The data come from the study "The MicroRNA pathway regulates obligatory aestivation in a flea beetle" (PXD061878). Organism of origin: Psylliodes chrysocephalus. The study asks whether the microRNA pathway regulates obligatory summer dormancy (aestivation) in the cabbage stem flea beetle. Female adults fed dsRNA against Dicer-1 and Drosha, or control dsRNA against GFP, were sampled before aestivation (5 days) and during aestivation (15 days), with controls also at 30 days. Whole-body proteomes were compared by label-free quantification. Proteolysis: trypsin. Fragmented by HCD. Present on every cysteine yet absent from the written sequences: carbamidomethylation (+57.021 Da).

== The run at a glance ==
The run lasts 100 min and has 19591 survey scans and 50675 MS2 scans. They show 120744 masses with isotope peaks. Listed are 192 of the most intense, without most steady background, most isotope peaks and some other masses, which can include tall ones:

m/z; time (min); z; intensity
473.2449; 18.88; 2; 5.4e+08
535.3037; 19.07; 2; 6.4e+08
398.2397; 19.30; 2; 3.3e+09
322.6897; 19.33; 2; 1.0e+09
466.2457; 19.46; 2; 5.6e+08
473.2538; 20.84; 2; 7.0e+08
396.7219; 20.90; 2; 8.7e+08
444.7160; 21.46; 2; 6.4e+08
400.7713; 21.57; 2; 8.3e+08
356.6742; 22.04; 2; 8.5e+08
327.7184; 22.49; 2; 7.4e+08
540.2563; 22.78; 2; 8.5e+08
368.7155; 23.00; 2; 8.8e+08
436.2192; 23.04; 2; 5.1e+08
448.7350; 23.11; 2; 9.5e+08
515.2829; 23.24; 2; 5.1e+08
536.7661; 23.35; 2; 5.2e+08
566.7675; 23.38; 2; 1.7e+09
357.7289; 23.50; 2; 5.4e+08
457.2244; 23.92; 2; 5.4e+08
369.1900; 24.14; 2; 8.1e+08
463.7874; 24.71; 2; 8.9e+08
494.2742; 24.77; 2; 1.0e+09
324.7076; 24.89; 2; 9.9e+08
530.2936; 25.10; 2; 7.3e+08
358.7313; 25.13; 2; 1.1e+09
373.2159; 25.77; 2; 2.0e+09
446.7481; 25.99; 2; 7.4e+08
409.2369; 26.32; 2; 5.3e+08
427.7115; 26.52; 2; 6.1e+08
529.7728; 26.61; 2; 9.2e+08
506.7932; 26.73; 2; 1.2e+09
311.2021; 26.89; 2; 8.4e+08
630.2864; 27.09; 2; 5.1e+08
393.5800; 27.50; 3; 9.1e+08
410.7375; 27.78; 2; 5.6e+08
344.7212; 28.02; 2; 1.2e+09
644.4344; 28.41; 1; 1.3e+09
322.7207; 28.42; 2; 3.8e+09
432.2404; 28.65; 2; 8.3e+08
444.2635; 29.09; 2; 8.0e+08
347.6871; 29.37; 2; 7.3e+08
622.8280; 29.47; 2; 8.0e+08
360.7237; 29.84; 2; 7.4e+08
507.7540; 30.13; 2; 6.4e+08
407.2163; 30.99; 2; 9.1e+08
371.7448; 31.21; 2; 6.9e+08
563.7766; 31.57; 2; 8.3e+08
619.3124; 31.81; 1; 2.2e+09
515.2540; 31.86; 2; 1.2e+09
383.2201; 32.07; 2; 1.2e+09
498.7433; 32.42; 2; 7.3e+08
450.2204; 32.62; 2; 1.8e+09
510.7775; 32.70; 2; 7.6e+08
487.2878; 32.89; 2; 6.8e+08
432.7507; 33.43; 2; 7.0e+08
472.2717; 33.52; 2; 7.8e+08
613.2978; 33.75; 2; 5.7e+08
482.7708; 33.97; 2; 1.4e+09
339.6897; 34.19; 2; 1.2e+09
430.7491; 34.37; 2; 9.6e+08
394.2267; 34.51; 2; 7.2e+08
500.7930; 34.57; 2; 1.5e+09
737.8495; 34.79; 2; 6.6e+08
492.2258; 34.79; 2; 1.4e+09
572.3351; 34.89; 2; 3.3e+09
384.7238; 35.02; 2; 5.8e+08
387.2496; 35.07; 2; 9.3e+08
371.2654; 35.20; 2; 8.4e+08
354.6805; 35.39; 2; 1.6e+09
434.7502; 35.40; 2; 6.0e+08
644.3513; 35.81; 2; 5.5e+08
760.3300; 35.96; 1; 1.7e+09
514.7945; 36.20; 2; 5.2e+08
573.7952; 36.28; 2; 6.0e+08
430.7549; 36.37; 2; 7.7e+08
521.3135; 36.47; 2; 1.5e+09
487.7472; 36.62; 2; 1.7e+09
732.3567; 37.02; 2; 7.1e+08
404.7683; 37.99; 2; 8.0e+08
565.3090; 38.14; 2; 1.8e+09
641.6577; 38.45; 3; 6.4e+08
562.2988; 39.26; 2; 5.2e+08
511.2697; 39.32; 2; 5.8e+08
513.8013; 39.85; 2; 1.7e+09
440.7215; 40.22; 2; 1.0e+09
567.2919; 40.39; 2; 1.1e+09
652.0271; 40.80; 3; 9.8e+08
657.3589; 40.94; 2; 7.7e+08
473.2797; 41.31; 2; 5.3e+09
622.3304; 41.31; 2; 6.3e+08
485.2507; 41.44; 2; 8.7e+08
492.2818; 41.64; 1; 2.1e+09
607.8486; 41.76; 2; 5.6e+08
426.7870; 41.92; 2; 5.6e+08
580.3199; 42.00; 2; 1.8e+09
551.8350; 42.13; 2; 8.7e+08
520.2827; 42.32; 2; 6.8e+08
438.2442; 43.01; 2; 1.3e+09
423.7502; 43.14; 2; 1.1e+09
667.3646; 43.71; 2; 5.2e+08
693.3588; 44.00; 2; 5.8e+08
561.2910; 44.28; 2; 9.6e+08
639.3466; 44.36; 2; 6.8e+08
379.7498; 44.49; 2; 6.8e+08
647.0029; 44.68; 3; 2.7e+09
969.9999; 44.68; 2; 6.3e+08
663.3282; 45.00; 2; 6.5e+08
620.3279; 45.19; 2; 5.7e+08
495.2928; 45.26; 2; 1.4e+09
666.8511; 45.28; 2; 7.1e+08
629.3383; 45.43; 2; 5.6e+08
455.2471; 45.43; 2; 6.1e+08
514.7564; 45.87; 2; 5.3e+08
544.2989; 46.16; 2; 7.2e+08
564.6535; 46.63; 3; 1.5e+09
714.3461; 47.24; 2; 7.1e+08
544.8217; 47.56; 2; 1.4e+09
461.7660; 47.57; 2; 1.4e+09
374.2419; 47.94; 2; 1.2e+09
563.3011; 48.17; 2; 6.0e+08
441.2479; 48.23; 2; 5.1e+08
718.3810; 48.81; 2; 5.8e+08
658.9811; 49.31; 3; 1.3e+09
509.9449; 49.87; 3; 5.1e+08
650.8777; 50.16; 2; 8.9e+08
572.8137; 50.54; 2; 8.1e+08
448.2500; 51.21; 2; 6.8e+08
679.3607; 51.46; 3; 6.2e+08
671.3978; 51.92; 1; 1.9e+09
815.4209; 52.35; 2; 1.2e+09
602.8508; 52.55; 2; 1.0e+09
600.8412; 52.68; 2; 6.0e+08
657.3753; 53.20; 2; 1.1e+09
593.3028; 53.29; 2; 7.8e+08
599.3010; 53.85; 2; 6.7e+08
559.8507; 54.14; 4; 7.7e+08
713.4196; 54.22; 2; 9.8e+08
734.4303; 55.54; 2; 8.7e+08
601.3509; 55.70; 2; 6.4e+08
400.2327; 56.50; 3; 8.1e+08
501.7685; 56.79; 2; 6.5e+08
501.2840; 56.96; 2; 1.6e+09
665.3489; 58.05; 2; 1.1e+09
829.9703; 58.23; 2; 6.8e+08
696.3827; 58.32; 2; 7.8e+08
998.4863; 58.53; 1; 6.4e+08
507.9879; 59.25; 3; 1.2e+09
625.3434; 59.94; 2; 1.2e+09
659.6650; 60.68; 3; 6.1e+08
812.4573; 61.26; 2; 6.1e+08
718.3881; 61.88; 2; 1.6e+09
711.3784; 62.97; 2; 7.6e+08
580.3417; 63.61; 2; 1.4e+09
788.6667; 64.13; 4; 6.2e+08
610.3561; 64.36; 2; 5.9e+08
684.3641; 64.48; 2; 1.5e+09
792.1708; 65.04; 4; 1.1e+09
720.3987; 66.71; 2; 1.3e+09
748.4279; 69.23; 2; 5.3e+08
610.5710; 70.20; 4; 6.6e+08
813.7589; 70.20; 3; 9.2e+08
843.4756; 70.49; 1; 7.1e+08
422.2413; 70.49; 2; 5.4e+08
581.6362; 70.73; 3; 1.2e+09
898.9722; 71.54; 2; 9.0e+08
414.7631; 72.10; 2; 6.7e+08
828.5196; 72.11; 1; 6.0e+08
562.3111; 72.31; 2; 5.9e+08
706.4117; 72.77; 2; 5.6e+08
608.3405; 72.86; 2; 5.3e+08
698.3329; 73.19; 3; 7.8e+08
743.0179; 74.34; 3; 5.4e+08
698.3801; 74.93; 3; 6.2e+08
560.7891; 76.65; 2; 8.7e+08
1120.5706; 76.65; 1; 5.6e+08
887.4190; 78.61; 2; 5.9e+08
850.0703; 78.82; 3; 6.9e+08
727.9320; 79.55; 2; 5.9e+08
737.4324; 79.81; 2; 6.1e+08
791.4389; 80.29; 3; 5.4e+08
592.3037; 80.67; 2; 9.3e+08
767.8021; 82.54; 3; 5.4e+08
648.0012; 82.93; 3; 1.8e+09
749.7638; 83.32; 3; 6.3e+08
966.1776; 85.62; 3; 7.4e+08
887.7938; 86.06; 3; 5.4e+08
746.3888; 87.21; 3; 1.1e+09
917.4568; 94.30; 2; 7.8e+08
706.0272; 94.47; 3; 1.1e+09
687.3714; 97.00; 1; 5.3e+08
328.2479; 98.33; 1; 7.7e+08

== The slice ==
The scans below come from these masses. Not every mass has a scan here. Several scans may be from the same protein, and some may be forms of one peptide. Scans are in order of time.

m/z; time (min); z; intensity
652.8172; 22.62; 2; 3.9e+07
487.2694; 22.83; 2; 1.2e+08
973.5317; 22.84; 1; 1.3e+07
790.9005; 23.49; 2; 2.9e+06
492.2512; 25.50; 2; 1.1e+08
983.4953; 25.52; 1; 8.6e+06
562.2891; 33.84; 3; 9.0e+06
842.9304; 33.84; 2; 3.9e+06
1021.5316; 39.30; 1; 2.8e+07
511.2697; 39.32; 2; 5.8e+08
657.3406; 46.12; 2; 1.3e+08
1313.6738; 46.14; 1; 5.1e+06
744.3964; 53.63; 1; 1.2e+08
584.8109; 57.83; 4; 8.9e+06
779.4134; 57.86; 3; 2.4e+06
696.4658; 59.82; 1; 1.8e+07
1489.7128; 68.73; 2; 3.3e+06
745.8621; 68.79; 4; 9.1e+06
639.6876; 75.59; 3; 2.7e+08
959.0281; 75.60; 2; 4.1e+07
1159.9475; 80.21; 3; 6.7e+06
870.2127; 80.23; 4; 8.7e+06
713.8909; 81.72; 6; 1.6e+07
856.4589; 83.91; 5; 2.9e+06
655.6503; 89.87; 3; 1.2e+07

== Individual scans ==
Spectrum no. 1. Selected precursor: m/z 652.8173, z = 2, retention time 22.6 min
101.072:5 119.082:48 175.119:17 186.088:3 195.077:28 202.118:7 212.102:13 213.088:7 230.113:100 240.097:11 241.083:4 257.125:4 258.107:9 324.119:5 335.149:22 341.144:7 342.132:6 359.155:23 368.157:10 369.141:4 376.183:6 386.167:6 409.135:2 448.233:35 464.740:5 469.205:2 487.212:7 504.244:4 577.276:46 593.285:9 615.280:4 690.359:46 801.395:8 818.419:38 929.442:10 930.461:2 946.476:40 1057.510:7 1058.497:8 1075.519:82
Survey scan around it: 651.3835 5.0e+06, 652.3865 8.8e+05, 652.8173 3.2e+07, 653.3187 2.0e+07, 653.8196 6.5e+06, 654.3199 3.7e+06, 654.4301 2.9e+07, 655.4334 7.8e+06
Matches:
* TQEQQLELCR (prob. 99%)
From: Malic enzyme (PSYICH_LOCUS2611, A0A9P0CCI7)
Peak labels:
mz,ion
101.072,Imm-Q
175.119,y1
202.118,a2
212.102,b2-H2O
213.088,b2-NH3
230.113,b2
240.097,int(QE-H2O)
257.125,int(QQ)
258.107,int(QE)
335.149,y2
341.144,b3-H2O
342.132,b3-NH3
359.155,b3
368.157,int(QEQ-H2O)
386.167,int(QEQ)
448.233,y3
464.740,y7-H2O 2+
469.205,b4-H2O
487.212,b4
577.276,y4
593.285,y9-H2O 2+
690.359,y5
801.395,y6-NH3
818.419,y6
929.442,y7-NH3
946.476,y7
1057.510,y8-H2O
1058.497,y8-NH3
1075.519,y8

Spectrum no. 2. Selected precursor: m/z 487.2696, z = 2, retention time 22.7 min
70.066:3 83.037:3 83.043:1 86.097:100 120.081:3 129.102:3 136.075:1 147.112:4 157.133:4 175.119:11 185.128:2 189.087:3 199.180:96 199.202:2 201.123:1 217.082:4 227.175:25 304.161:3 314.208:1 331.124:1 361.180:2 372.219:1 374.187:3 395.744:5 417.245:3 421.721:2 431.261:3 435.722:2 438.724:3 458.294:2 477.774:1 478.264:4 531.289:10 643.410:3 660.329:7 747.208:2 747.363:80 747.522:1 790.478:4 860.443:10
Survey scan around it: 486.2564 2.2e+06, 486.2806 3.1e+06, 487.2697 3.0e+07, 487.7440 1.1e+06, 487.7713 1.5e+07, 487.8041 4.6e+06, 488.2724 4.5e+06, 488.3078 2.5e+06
Matches:
* LLSENIER (prob. 99%)
From: Malic enzyme (PSYICH_LOCUS2611, A0A9P0CCI7)
Peak labels:
mz,ion
86.097,Imm-L/I
175.119,y1
189.087,int(SE-CO)
199.180,a2
201.123,int(LS)
217.082,int(SE)
227.175,b2
304.161,y2
314.208,b3
331.124,int(SEN)
374.187,y6 2+
417.245,y3
421.721,y7-H2O 2+
478.264,prec-H2O 2+
531.289,y4
660.329,y5
747.363,y6
860.443,y7

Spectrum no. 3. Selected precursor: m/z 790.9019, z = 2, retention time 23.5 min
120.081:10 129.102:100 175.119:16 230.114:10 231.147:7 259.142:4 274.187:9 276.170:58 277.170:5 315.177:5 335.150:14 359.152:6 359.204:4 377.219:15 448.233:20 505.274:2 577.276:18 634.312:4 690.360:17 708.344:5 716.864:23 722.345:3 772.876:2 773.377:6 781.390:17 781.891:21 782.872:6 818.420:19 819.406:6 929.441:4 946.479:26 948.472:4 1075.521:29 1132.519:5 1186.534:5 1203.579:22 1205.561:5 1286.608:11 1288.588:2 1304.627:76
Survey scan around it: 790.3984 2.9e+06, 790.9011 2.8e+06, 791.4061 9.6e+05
Matches:
* FKTQEQQLELCR isolated at M+1 (prob. 99%)
From: Malic enzyme (PSYICH_LOCUS2611, A0A9P0CCI7)
Peak labels:
mz,ion
120.081,Imm-F
175.119,y1
230.114,int(TQ)
259.142,b2-NH3
276.170,b2
335.150,y2
359.204,b3-H2O
377.219,b3
448.233,y3
505.274,b4
577.276,y4
690.360,y5
708.344,y11-NH3 2+
716.864,y11 2+
781.390,prec-H2O 2+
781.891,prec-NH3 2+
818.420,y6
946.479,y7
1075.521,y8
1203.579,y9
1286.608,y10-H2O
1304.627,y10

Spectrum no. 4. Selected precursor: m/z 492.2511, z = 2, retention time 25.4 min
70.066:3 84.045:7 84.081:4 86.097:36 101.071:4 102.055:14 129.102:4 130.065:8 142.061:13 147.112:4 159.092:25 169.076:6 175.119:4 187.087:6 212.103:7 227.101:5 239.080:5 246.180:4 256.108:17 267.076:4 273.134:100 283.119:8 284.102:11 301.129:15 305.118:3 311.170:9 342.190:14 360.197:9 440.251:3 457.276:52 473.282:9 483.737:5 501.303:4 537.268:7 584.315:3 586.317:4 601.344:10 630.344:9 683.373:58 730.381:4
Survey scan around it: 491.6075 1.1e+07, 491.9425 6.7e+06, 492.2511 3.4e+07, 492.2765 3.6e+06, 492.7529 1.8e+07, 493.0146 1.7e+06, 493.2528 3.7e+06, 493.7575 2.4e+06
Matches:
* NWPEPNVK (prob. 90%)
From: Malic enzyme (PSYICH_LOCUS2611, A0A9P0CCI7)
Peak labels:
mz,ion
70.066,Imm-P
84.045,Imm-E-H2O
84.081,Imm-K-NH3
102.055,Imm-E
129.102,y1-H2O
147.112,y1
159.092,Imm-W
212.103,int(PN)
227.101,int(PE)
246.180,y2
273.134,a2
283.119,b2-H2O
284.102,b2-NH3
301.129,b2
311.170,int(PNV)
342.190,y6 2+
440.251,y4-NH3
457.276,y4
483.737,prec-NH3 2+
537.268,int(PEPNV)
586.317,y5
683.373,y6
Looks chimeric with: KATSIEIEQLNAR [z=3] - y1 175.119, y3 360.197, y4 473.282, b5 501.303, y5 601.344, b6 630.344, y6 730.381

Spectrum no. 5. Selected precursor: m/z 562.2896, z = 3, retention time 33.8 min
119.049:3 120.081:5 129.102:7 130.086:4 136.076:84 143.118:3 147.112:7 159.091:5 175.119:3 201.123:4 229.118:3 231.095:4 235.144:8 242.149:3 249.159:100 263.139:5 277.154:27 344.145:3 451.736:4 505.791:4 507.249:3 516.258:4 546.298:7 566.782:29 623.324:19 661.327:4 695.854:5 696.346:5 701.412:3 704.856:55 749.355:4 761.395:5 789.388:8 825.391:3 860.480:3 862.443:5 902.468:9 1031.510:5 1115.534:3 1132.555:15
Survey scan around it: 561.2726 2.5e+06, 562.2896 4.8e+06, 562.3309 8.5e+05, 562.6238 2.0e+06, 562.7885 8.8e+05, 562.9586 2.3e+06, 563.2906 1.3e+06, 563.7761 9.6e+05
Matches:
* YIYLTELQDRNEK (prob. 99%)
From: Malic enzyme (PSYICH_LOCUS2611, A0A9P0CCI7)
Peak labels:
mz,ion
129.102,y1-H2O
130.086,y1-NH3
136.076,Imm-Y
147.112,y1
231.095,int(TE)
242.149,int(LQ)
249.159,a2
277.154,b2
451.736,y7 2+
507.249,y8-H2O 2+
516.258,y8 2+
546.298,y4
566.782,y9 2+
623.324,y10 2+
661.327,y5
695.854,y11-H2O 2+
696.346,b11-H2O 2+
704.856,y11 2+
761.395,y12 2+
789.388,y6
902.468,y7
1031.510,y8
1115.534,y9-NH3
1132.555,y9

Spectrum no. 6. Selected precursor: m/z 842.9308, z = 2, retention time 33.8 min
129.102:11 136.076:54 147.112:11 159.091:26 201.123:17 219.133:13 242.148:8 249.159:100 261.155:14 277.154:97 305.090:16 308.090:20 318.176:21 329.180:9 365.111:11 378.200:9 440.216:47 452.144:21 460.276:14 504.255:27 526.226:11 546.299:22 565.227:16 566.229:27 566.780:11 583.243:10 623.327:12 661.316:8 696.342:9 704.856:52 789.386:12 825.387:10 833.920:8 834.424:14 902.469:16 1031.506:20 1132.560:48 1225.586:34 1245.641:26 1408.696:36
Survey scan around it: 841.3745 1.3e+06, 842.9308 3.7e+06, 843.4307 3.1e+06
The same neutral mass as scan 5, at another charge and at about the same time. Shared peaks include that scan's y5, y6, y7, y8, y9, y9 2+, y10 2+ and y11 2+.
Matches:
* YIYLTELQDRNEK (prob. 99%)
From: Malic enzyme (PSYICH_LOCUS2611, A0A9P0CCI7)
Peak labels:
mz,ion
129.102,y1-H2O
136.076,Imm-Y
147.112,y1
242.148,int(LQ)
249.159,a2
277.154,b2
378.200,int(YLT)
440.216,b3
546.299,y4
566.780,y9 2+
623.327,y10 2+
661.316,y5
696.342,b11-H2O 2+
704.856,y11 2+
789.386,y6
833.920,prec-H2O 2+
834.424,prec-NH3 2+
902.469,y7
1031.506,y8
1132.560,y9
1245.641,y10
1408.696,y11

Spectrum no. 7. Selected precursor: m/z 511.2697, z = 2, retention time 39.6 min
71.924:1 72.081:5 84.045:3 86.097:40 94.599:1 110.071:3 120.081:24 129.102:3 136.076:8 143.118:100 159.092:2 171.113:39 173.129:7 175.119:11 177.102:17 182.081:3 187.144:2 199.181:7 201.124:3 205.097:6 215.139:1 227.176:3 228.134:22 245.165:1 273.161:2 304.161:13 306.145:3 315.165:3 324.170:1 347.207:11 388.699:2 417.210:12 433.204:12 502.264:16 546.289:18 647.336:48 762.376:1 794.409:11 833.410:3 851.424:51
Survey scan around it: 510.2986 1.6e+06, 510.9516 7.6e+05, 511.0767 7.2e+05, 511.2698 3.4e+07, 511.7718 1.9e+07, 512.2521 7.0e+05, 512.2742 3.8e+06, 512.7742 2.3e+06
Matches:
* GLGFTLEER (prob. 99%)
From: Malic enzyme (PSYICH_LOCUS2611, A0A9P0CCI7)
Peak labels:
mz,ion
84.045,Imm-E-H2O
86.097,Imm-L/I
120.081,Imm-F
143.118,a2
171.113,b2
175.119,y1
177.102,int(GF-CO)
187.144,int(TL-CO)
205.097,int(GF)
215.139,int(TL)
228.134,b3
304.161,y2
306.145,int(GFT)
315.165,y5-H2O 2+
324.170,y5 2+
388.699,y6-H2O 2+
417.210,y7-H2O 2+
433.204,y3
502.264,prec-H2O 2+
546.289,y4
647.336,y5
794.409,y6
833.410,y7-H2O
851.424,y7

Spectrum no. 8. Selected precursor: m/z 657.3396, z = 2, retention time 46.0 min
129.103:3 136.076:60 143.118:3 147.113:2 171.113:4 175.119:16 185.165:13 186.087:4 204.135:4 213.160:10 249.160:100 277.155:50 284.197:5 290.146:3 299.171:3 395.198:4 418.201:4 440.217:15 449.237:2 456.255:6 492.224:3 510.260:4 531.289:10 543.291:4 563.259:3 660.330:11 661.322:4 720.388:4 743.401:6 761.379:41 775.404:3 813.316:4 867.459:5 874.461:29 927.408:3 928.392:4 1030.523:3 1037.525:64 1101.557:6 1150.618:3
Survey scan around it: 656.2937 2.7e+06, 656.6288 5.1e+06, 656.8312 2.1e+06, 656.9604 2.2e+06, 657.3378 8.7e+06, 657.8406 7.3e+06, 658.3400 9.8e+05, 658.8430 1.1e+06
Against scan 5, the neutral mass is about 371.18 Da lighter. Recurring here: that scan's b2. Moved by the same mass: scan 5's y4 to 175.119 (y1 here), y5 to 290.146 (y2 here), y6 to 418.201 (y3 here), y7 to 531.289 (y4 here), y8 to 660.330 (y5 here).
Matches:
* YIYLTELQDR (prob. 99%)
From: Malic enzyme (PSYICH_LOCUS2611, A0A9P0CCI7)
Peak labels:
mz,ion
136.076,Imm-Y
175.119,y1
249.160,a2
277.155,b2
290.146,y2
418.201,y3
440.217,b3
510.260,y8-H2O 2+
531.289,y4
660.330,y5
761.379,y6
874.461,y7
1037.525,y8
1150.618,y9

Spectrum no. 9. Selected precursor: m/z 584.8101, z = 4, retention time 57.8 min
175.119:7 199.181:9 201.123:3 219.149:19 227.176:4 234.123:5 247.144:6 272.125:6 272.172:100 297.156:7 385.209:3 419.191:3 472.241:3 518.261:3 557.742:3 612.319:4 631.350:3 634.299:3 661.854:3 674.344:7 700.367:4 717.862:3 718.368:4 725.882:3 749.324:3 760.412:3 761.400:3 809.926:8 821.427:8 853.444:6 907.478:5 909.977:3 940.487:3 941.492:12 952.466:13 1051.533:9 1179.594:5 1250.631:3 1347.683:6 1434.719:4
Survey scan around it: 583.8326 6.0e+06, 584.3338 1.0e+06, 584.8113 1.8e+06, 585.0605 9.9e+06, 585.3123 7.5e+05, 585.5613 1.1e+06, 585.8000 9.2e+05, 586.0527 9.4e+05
Matches:
* FVGDVLSPAQVMGIEHLRDPR (prob. 99%)
From: Malic enzyme (PSYICH_LOCUS2611, A0A9P0CCI7)
Peak labels:
mz,ion
175.119,y1
201.123,int(LS)
219.149,a2
247.144,b2
272.125,int(VGD)
272.172,y2
297.156,int(PAQ)
385.209,int(GDVL)
419.191,b4
518.261,b5
612.319,y10 2+
631.350,b6
661.854,y11 2+
700.367,b7-H2O
725.882,y12 2+
761.400,y13 2+
809.926,y14 2+
853.444,y15 2+
909.977,y16 2+

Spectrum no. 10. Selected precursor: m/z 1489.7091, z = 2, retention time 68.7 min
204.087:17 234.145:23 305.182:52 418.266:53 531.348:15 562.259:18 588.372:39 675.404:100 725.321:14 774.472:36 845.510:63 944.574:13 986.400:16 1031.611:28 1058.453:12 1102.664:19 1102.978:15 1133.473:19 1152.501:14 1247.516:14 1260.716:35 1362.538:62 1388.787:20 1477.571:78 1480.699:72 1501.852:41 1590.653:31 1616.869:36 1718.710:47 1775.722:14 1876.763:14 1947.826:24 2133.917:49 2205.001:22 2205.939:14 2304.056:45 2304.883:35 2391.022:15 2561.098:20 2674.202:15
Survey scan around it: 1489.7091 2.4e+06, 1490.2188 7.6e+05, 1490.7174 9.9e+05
Matches:
* FREEYCTFNDDIQGTASVAVSGLLASK (prob. 99%)
From: Malic enzyme (PSYICH_LOCUS2611, A0A9P0CCI7)
Peak labels:
mz,ion
234.145,y2
305.182,y3
418.266,y4
531.348,y5
562.259,b4
588.372,y6
675.404,y7
725.321,b5
774.472,y8
845.510,y9
944.574,y10
986.400,b7
1031.611,y11
1058.453,b18-H2O 2+
1102.978,b19 2+
1133.473,b8
1152.501,b20 2+
1247.516,b9
1260.716,y14
1362.538,b10
1388.787,y15
1477.571,b11
1480.699,prec-H2O 2+
1501.852,y16
1590.653,b12
1616.869,y17
1718.710,b13
1775.722,b14
1876.763,b15
1947.826,b16
2133.917,b18
2304.056,b20
2391.022,b21

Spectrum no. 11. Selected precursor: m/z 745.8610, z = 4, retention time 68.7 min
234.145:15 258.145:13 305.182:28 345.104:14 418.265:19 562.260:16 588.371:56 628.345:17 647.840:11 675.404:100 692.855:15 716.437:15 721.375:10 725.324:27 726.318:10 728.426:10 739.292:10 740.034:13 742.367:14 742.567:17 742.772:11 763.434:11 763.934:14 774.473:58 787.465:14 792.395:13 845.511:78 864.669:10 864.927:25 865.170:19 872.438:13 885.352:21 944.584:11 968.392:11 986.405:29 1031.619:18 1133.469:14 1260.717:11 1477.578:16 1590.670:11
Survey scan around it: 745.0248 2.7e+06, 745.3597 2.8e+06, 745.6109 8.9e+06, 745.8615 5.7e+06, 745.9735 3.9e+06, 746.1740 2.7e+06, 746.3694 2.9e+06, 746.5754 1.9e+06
Matches:
* FREEYCTFNDDIQGTASVAVSGLLASK isolated at M+2 (prob. 98%)
From: Malic enzyme (PSYICH_LOCUS2611, A0A9P0CCI7)
Peak labels:
mz,ion
234.145,y2
258.145,int(ASV)
305.182,y3
345.104,int(NDD)
418.265,y4
562.260,b4
588.371,y6
675.404,y7
725.324,b5
739.292,b11 2+
774.473,y8
845.511,y9
885.352,b6
944.584,y10
968.392,b7-H2O
986.405,b7
1031.619,y11
1133.469,b8
1260.717,y14
1477.578,b11
1590.670,b12

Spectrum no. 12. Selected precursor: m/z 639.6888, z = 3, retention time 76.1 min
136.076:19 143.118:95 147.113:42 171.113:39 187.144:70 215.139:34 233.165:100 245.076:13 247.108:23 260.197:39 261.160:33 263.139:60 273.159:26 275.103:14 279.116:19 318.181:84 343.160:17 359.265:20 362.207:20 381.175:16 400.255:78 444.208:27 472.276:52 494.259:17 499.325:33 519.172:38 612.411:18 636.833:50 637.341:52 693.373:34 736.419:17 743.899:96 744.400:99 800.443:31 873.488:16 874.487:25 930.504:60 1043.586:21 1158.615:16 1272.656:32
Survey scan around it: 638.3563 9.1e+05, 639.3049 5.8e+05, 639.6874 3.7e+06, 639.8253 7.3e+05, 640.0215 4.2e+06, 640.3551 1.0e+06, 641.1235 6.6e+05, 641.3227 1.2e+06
Matches:
* GLFITINDIGHVYDVIK (prob. 99%)
From: Malic enzyme (PSYICH_LOCUS2611, A0A9P0CCI7)
Peak labels:
mz,ion
136.076,Imm-Y
143.118,a2
147.113,y1
171.113,b2
187.144,int(IT-CO)
215.139,int(IT)
233.165,int(LF-CO)
260.197,y2
261.160,int(LF)
263.139,int(VY)
318.181,b3
343.160,int(IND)
359.265,y3
362.207,int(FIT)
444.208,int(TIND)
636.833,y11 2+
637.341,y11 2+ 13C
693.373,y12 2+
736.419,y6
743.899,y13 2+
744.400,y13 2+ 13C
800.443,y14 2+
873.488,y7
930.504,y8
1043.586,y9
1158.615,y10
1272.656,y11

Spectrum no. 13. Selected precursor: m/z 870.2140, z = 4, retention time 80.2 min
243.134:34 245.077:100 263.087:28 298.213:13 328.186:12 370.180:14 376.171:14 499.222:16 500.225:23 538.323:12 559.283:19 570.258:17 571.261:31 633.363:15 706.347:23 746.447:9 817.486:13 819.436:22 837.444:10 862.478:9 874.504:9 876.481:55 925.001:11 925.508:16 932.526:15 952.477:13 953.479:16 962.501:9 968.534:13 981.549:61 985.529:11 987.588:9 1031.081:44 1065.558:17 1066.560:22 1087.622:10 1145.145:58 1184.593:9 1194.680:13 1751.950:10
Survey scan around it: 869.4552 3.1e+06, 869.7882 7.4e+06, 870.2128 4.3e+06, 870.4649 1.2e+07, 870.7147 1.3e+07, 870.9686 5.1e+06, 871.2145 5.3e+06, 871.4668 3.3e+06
Matches:
* LALYTALAGIKPHECLPIVLDVGTNNQSLLED (prob. 99%)
From: Malic enzyme (PSYICH_LOCUS2611, A0A9P0CCI7)
Peak labels:
mz,ion
243.134,int(LE)
245.077,y2-H2O
263.087,y2
298.213,b3
328.186,int(VLD)
376.171,y3
538.323,int(PIVLD)
633.363,b6
746.447,b7
817.486,b8
874.504,b9
876.481,b16 2+
925.001,b17 2+
925.508,b26 3+
981.549,b18 2+
987.588,b10
1031.081,b19 2+
1087.622,b20 2+
1145.145,b21 2+
1194.680,b22 2+
1751.950,b16

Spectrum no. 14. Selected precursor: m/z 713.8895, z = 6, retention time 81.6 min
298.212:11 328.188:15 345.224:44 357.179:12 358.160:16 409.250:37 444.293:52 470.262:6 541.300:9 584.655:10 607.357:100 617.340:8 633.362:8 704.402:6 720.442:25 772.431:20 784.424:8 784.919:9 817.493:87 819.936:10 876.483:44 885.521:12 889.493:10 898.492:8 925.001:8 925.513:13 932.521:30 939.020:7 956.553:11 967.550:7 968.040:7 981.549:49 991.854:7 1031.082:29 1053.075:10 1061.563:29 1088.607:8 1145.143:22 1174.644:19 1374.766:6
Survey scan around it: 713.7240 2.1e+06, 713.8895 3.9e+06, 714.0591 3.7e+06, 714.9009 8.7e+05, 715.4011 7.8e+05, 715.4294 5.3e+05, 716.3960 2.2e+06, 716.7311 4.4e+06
Matches:
* LALYTALAGIKPHECLPIVLDVGTNNQSLLEDPLYVGLR isolated at M+2 (prob. 45%)
* LALYTALAGIKPHECLPIVLDVGTNN[Deamidated]QSLLEDPLYVGLR isolated at M+1 (prob. 25%)
* LALYTALAGIKPHECLPIVLDVGTN[Deamidated]NQSLLEDPLYVGLR isolated at M+1 (prob. 25%)
* LALYTALAGIKPHECLPIVLDVGTNNQ[Deamidated]SLLEDPLYVGLR isolated at M+1 (prob. 5%)
Deamidation and a 13C precursor both add about 1 Da.
From: Malic enzyme (PSYICH_LOCUS2611, A0A9P0CCI7)
Peak labels for the first candidate:
mz,ion
298.212,b3
328.188,int(VLD)
345.224,y3
358.160,int(LED)
409.250,y7 2+
444.293,y4
584.655,b16 3+
607.357,y5
633.362,b6
720.442,y6
819.936,b15 2+
876.483,b16 2+
925.001,b17 2+
925.513,b26 3+
932.521,y8
981.549,b18 2+
1031.082,b19 2+
1061.563,y9
1145.143,b21 2+
1174.644,y10
1374.766,y12

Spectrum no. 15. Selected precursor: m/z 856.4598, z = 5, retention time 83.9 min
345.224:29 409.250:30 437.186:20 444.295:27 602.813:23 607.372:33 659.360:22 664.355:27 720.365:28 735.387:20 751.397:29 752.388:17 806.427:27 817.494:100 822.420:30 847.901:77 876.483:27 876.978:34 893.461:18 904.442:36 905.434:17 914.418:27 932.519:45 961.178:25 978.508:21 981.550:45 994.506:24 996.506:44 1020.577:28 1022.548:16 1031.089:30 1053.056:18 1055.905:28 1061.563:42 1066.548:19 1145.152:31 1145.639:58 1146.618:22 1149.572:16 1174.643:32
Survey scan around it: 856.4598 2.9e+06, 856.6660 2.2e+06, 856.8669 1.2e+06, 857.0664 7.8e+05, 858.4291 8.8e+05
Matches:
* LALYTALAGIKPHECLPIVLDVGTNN[Deamidated]QSLLEDPLYVGLR isolated at M+1 (prob. 40%)
* LALYTALAGIKPHECLPIVLDVGTN[Deamidated]NQSLLEDPLYVGLR isolated at M+1 (prob. 30%)
* LALYTALAGIKPHECLPIVLDVGTNNQSLLEDPLYVGLR isolated at M+2 (prob. 10%)
* LALYTALAGIKPHECLPIVLDVGTNNQ[Deamidated]SLLEDPLYVGLR isolated at M+1 (prob. 10%)
Deamidation and a 13C precursor both add about 1 Da.
From: Malic enzyme (PSYICH_LOCUS2611, A0A9P0CCI7)
Peak labels for the first candidate:
mz,ion
345.224,y3
409.250,y7 2+
444.295,y4
817.494,b8
876.483,b16 2+
876.978,b16 2+ 13C
932.519,y8
981.550,b18 2+
1031.089,b19 2+
1061.563,y9
1145.152,b21 2+
1174.643,y10

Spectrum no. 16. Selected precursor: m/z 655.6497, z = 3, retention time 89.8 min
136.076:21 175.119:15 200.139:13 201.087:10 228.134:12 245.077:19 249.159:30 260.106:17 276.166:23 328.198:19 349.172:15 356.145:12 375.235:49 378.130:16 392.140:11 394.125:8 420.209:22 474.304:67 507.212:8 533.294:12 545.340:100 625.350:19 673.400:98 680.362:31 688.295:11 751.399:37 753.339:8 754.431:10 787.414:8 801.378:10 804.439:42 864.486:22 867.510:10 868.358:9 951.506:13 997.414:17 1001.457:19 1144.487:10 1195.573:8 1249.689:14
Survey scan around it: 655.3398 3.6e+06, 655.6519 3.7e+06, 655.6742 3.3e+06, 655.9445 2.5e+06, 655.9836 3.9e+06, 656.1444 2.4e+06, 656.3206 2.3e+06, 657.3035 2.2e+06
Matches:
* LYDDFVDEFM[Oxidation]QAVVTR isolated at M+1 (prob. 90%)
From: Malic enzyme (PSYICH_LOCUS2611, A0A9P0CCI7)
Peak labels:
mz,ion
136.076,Imm-Y
175.119,y1
245.077,int(DE)
249.159,a2
276.166,y2
328.198,y6-H2O 2+
375.235,y3
378.130,int(DDF)
394.125,int(YDD)
474.304,y4
507.212,b4
545.340,y5
673.400,y6
753.339,b6
997.414,b8
1144.487,b9

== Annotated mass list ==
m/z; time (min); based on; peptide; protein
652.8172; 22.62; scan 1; TQEQQLELCR; Malic enzyme (A0A9P0CCI7)
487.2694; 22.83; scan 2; LLSENIER; Malic enzyme (A0A9P0CCI7)
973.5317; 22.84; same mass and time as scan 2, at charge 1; LLSENIER; Malic enzyme (A0A9P0CCI7)
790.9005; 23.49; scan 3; FKTQEQQLELCR isolated at M+1; Malic enzyme (A0A9P0CCI7)
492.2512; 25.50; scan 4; NWPEPNVK; Malic enzyme (A0A9P0CCI7)
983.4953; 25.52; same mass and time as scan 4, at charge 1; NWPEPNVK; Malic enzyme (A0A9P0CCI7)
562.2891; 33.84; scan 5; YIYLTELQDRNEK; Malic enzyme (A0A9P0CCI7)
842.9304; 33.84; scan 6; YIYLTELQDRNEK; Malic enzyme (A0A9P0CCI7)
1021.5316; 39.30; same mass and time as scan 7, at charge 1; GLGFTLEER; Malic enzyme (A0A9P0CCI7)
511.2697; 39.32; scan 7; GLGFTLEER; Malic enzyme (A0A9P0CCI7)
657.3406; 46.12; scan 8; YIYLTELQDR; Malic enzyme (A0A9P0CCI7)
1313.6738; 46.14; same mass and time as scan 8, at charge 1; YIYLTELQDR; Malic enzyme (A0A9P0CCI7)
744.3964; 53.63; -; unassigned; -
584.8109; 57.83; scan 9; FVGDVLSPAQVMGIEHLRDPR; Malic enzyme (A0A9P0CCI7)
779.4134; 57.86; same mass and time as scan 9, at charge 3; FVGDVLSPAQVMGIEHLRDPR; Malic enzyme (A0A9P0CCI7)
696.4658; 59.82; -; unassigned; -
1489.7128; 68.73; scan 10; FREEYCTFNDDIQGTASVAVSGLLASK; Malic enzyme (A0A9P0CCI7)
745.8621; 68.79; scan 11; FREEYCTFNDDIQGTASVAVSGLLASK isolated at M+2; Malic enzyme (A0A9P0CCI7)
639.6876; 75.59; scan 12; GLFITINDIGHVYDVIK; Malic enzyme (A0A9P0CCI7)
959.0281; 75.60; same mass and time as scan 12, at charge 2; GLFITINDIGHVYDVIK; Malic enzyme (A0A9P0CCI7)
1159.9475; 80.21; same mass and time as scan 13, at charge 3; LALYTALAGIKPHECLPIVLDVGTNNQSLLED; Malic enzyme (A0A9P0CCI7)
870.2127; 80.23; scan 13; LALYTALAGIKPHECLPIVLDVGTNNQSLLED; Malic enzyme (A0A9P0CCI7)
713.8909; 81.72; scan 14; LALYTALAGIKPHECLPIVLDVGTNNQSLLEDPLYVGLR isolated at M+2 (uncertain); Malic enzyme (A0A9P0CCI7)
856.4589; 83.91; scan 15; LALYTALAGIKPHECLPIVLDVGTNN[Deamidated]QSLLEDPLYVGLR isolated at M+1 (uncertain); Malic enzyme (A0A9P0CCI7)
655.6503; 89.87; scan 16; LYDDFVDEFM[Oxidation]QAVVTR isolated at M+1; Malic enzyme (A0A9P0CCI7)

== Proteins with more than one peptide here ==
- Scans 1, 2, 3, 4, 5, 6, 7, 8, 9, 10, 11, 12, 13, 14, 15 and 16: 13 peptides of Malic enzyme (PSYICH_LOCUS2611, A0A9P0CCI7). These scans cover residues 38-58, 62-70, 83-94, 107-119, 124-131, 157-181, 209-247, 255-270 and 294-320 of its 613 residues.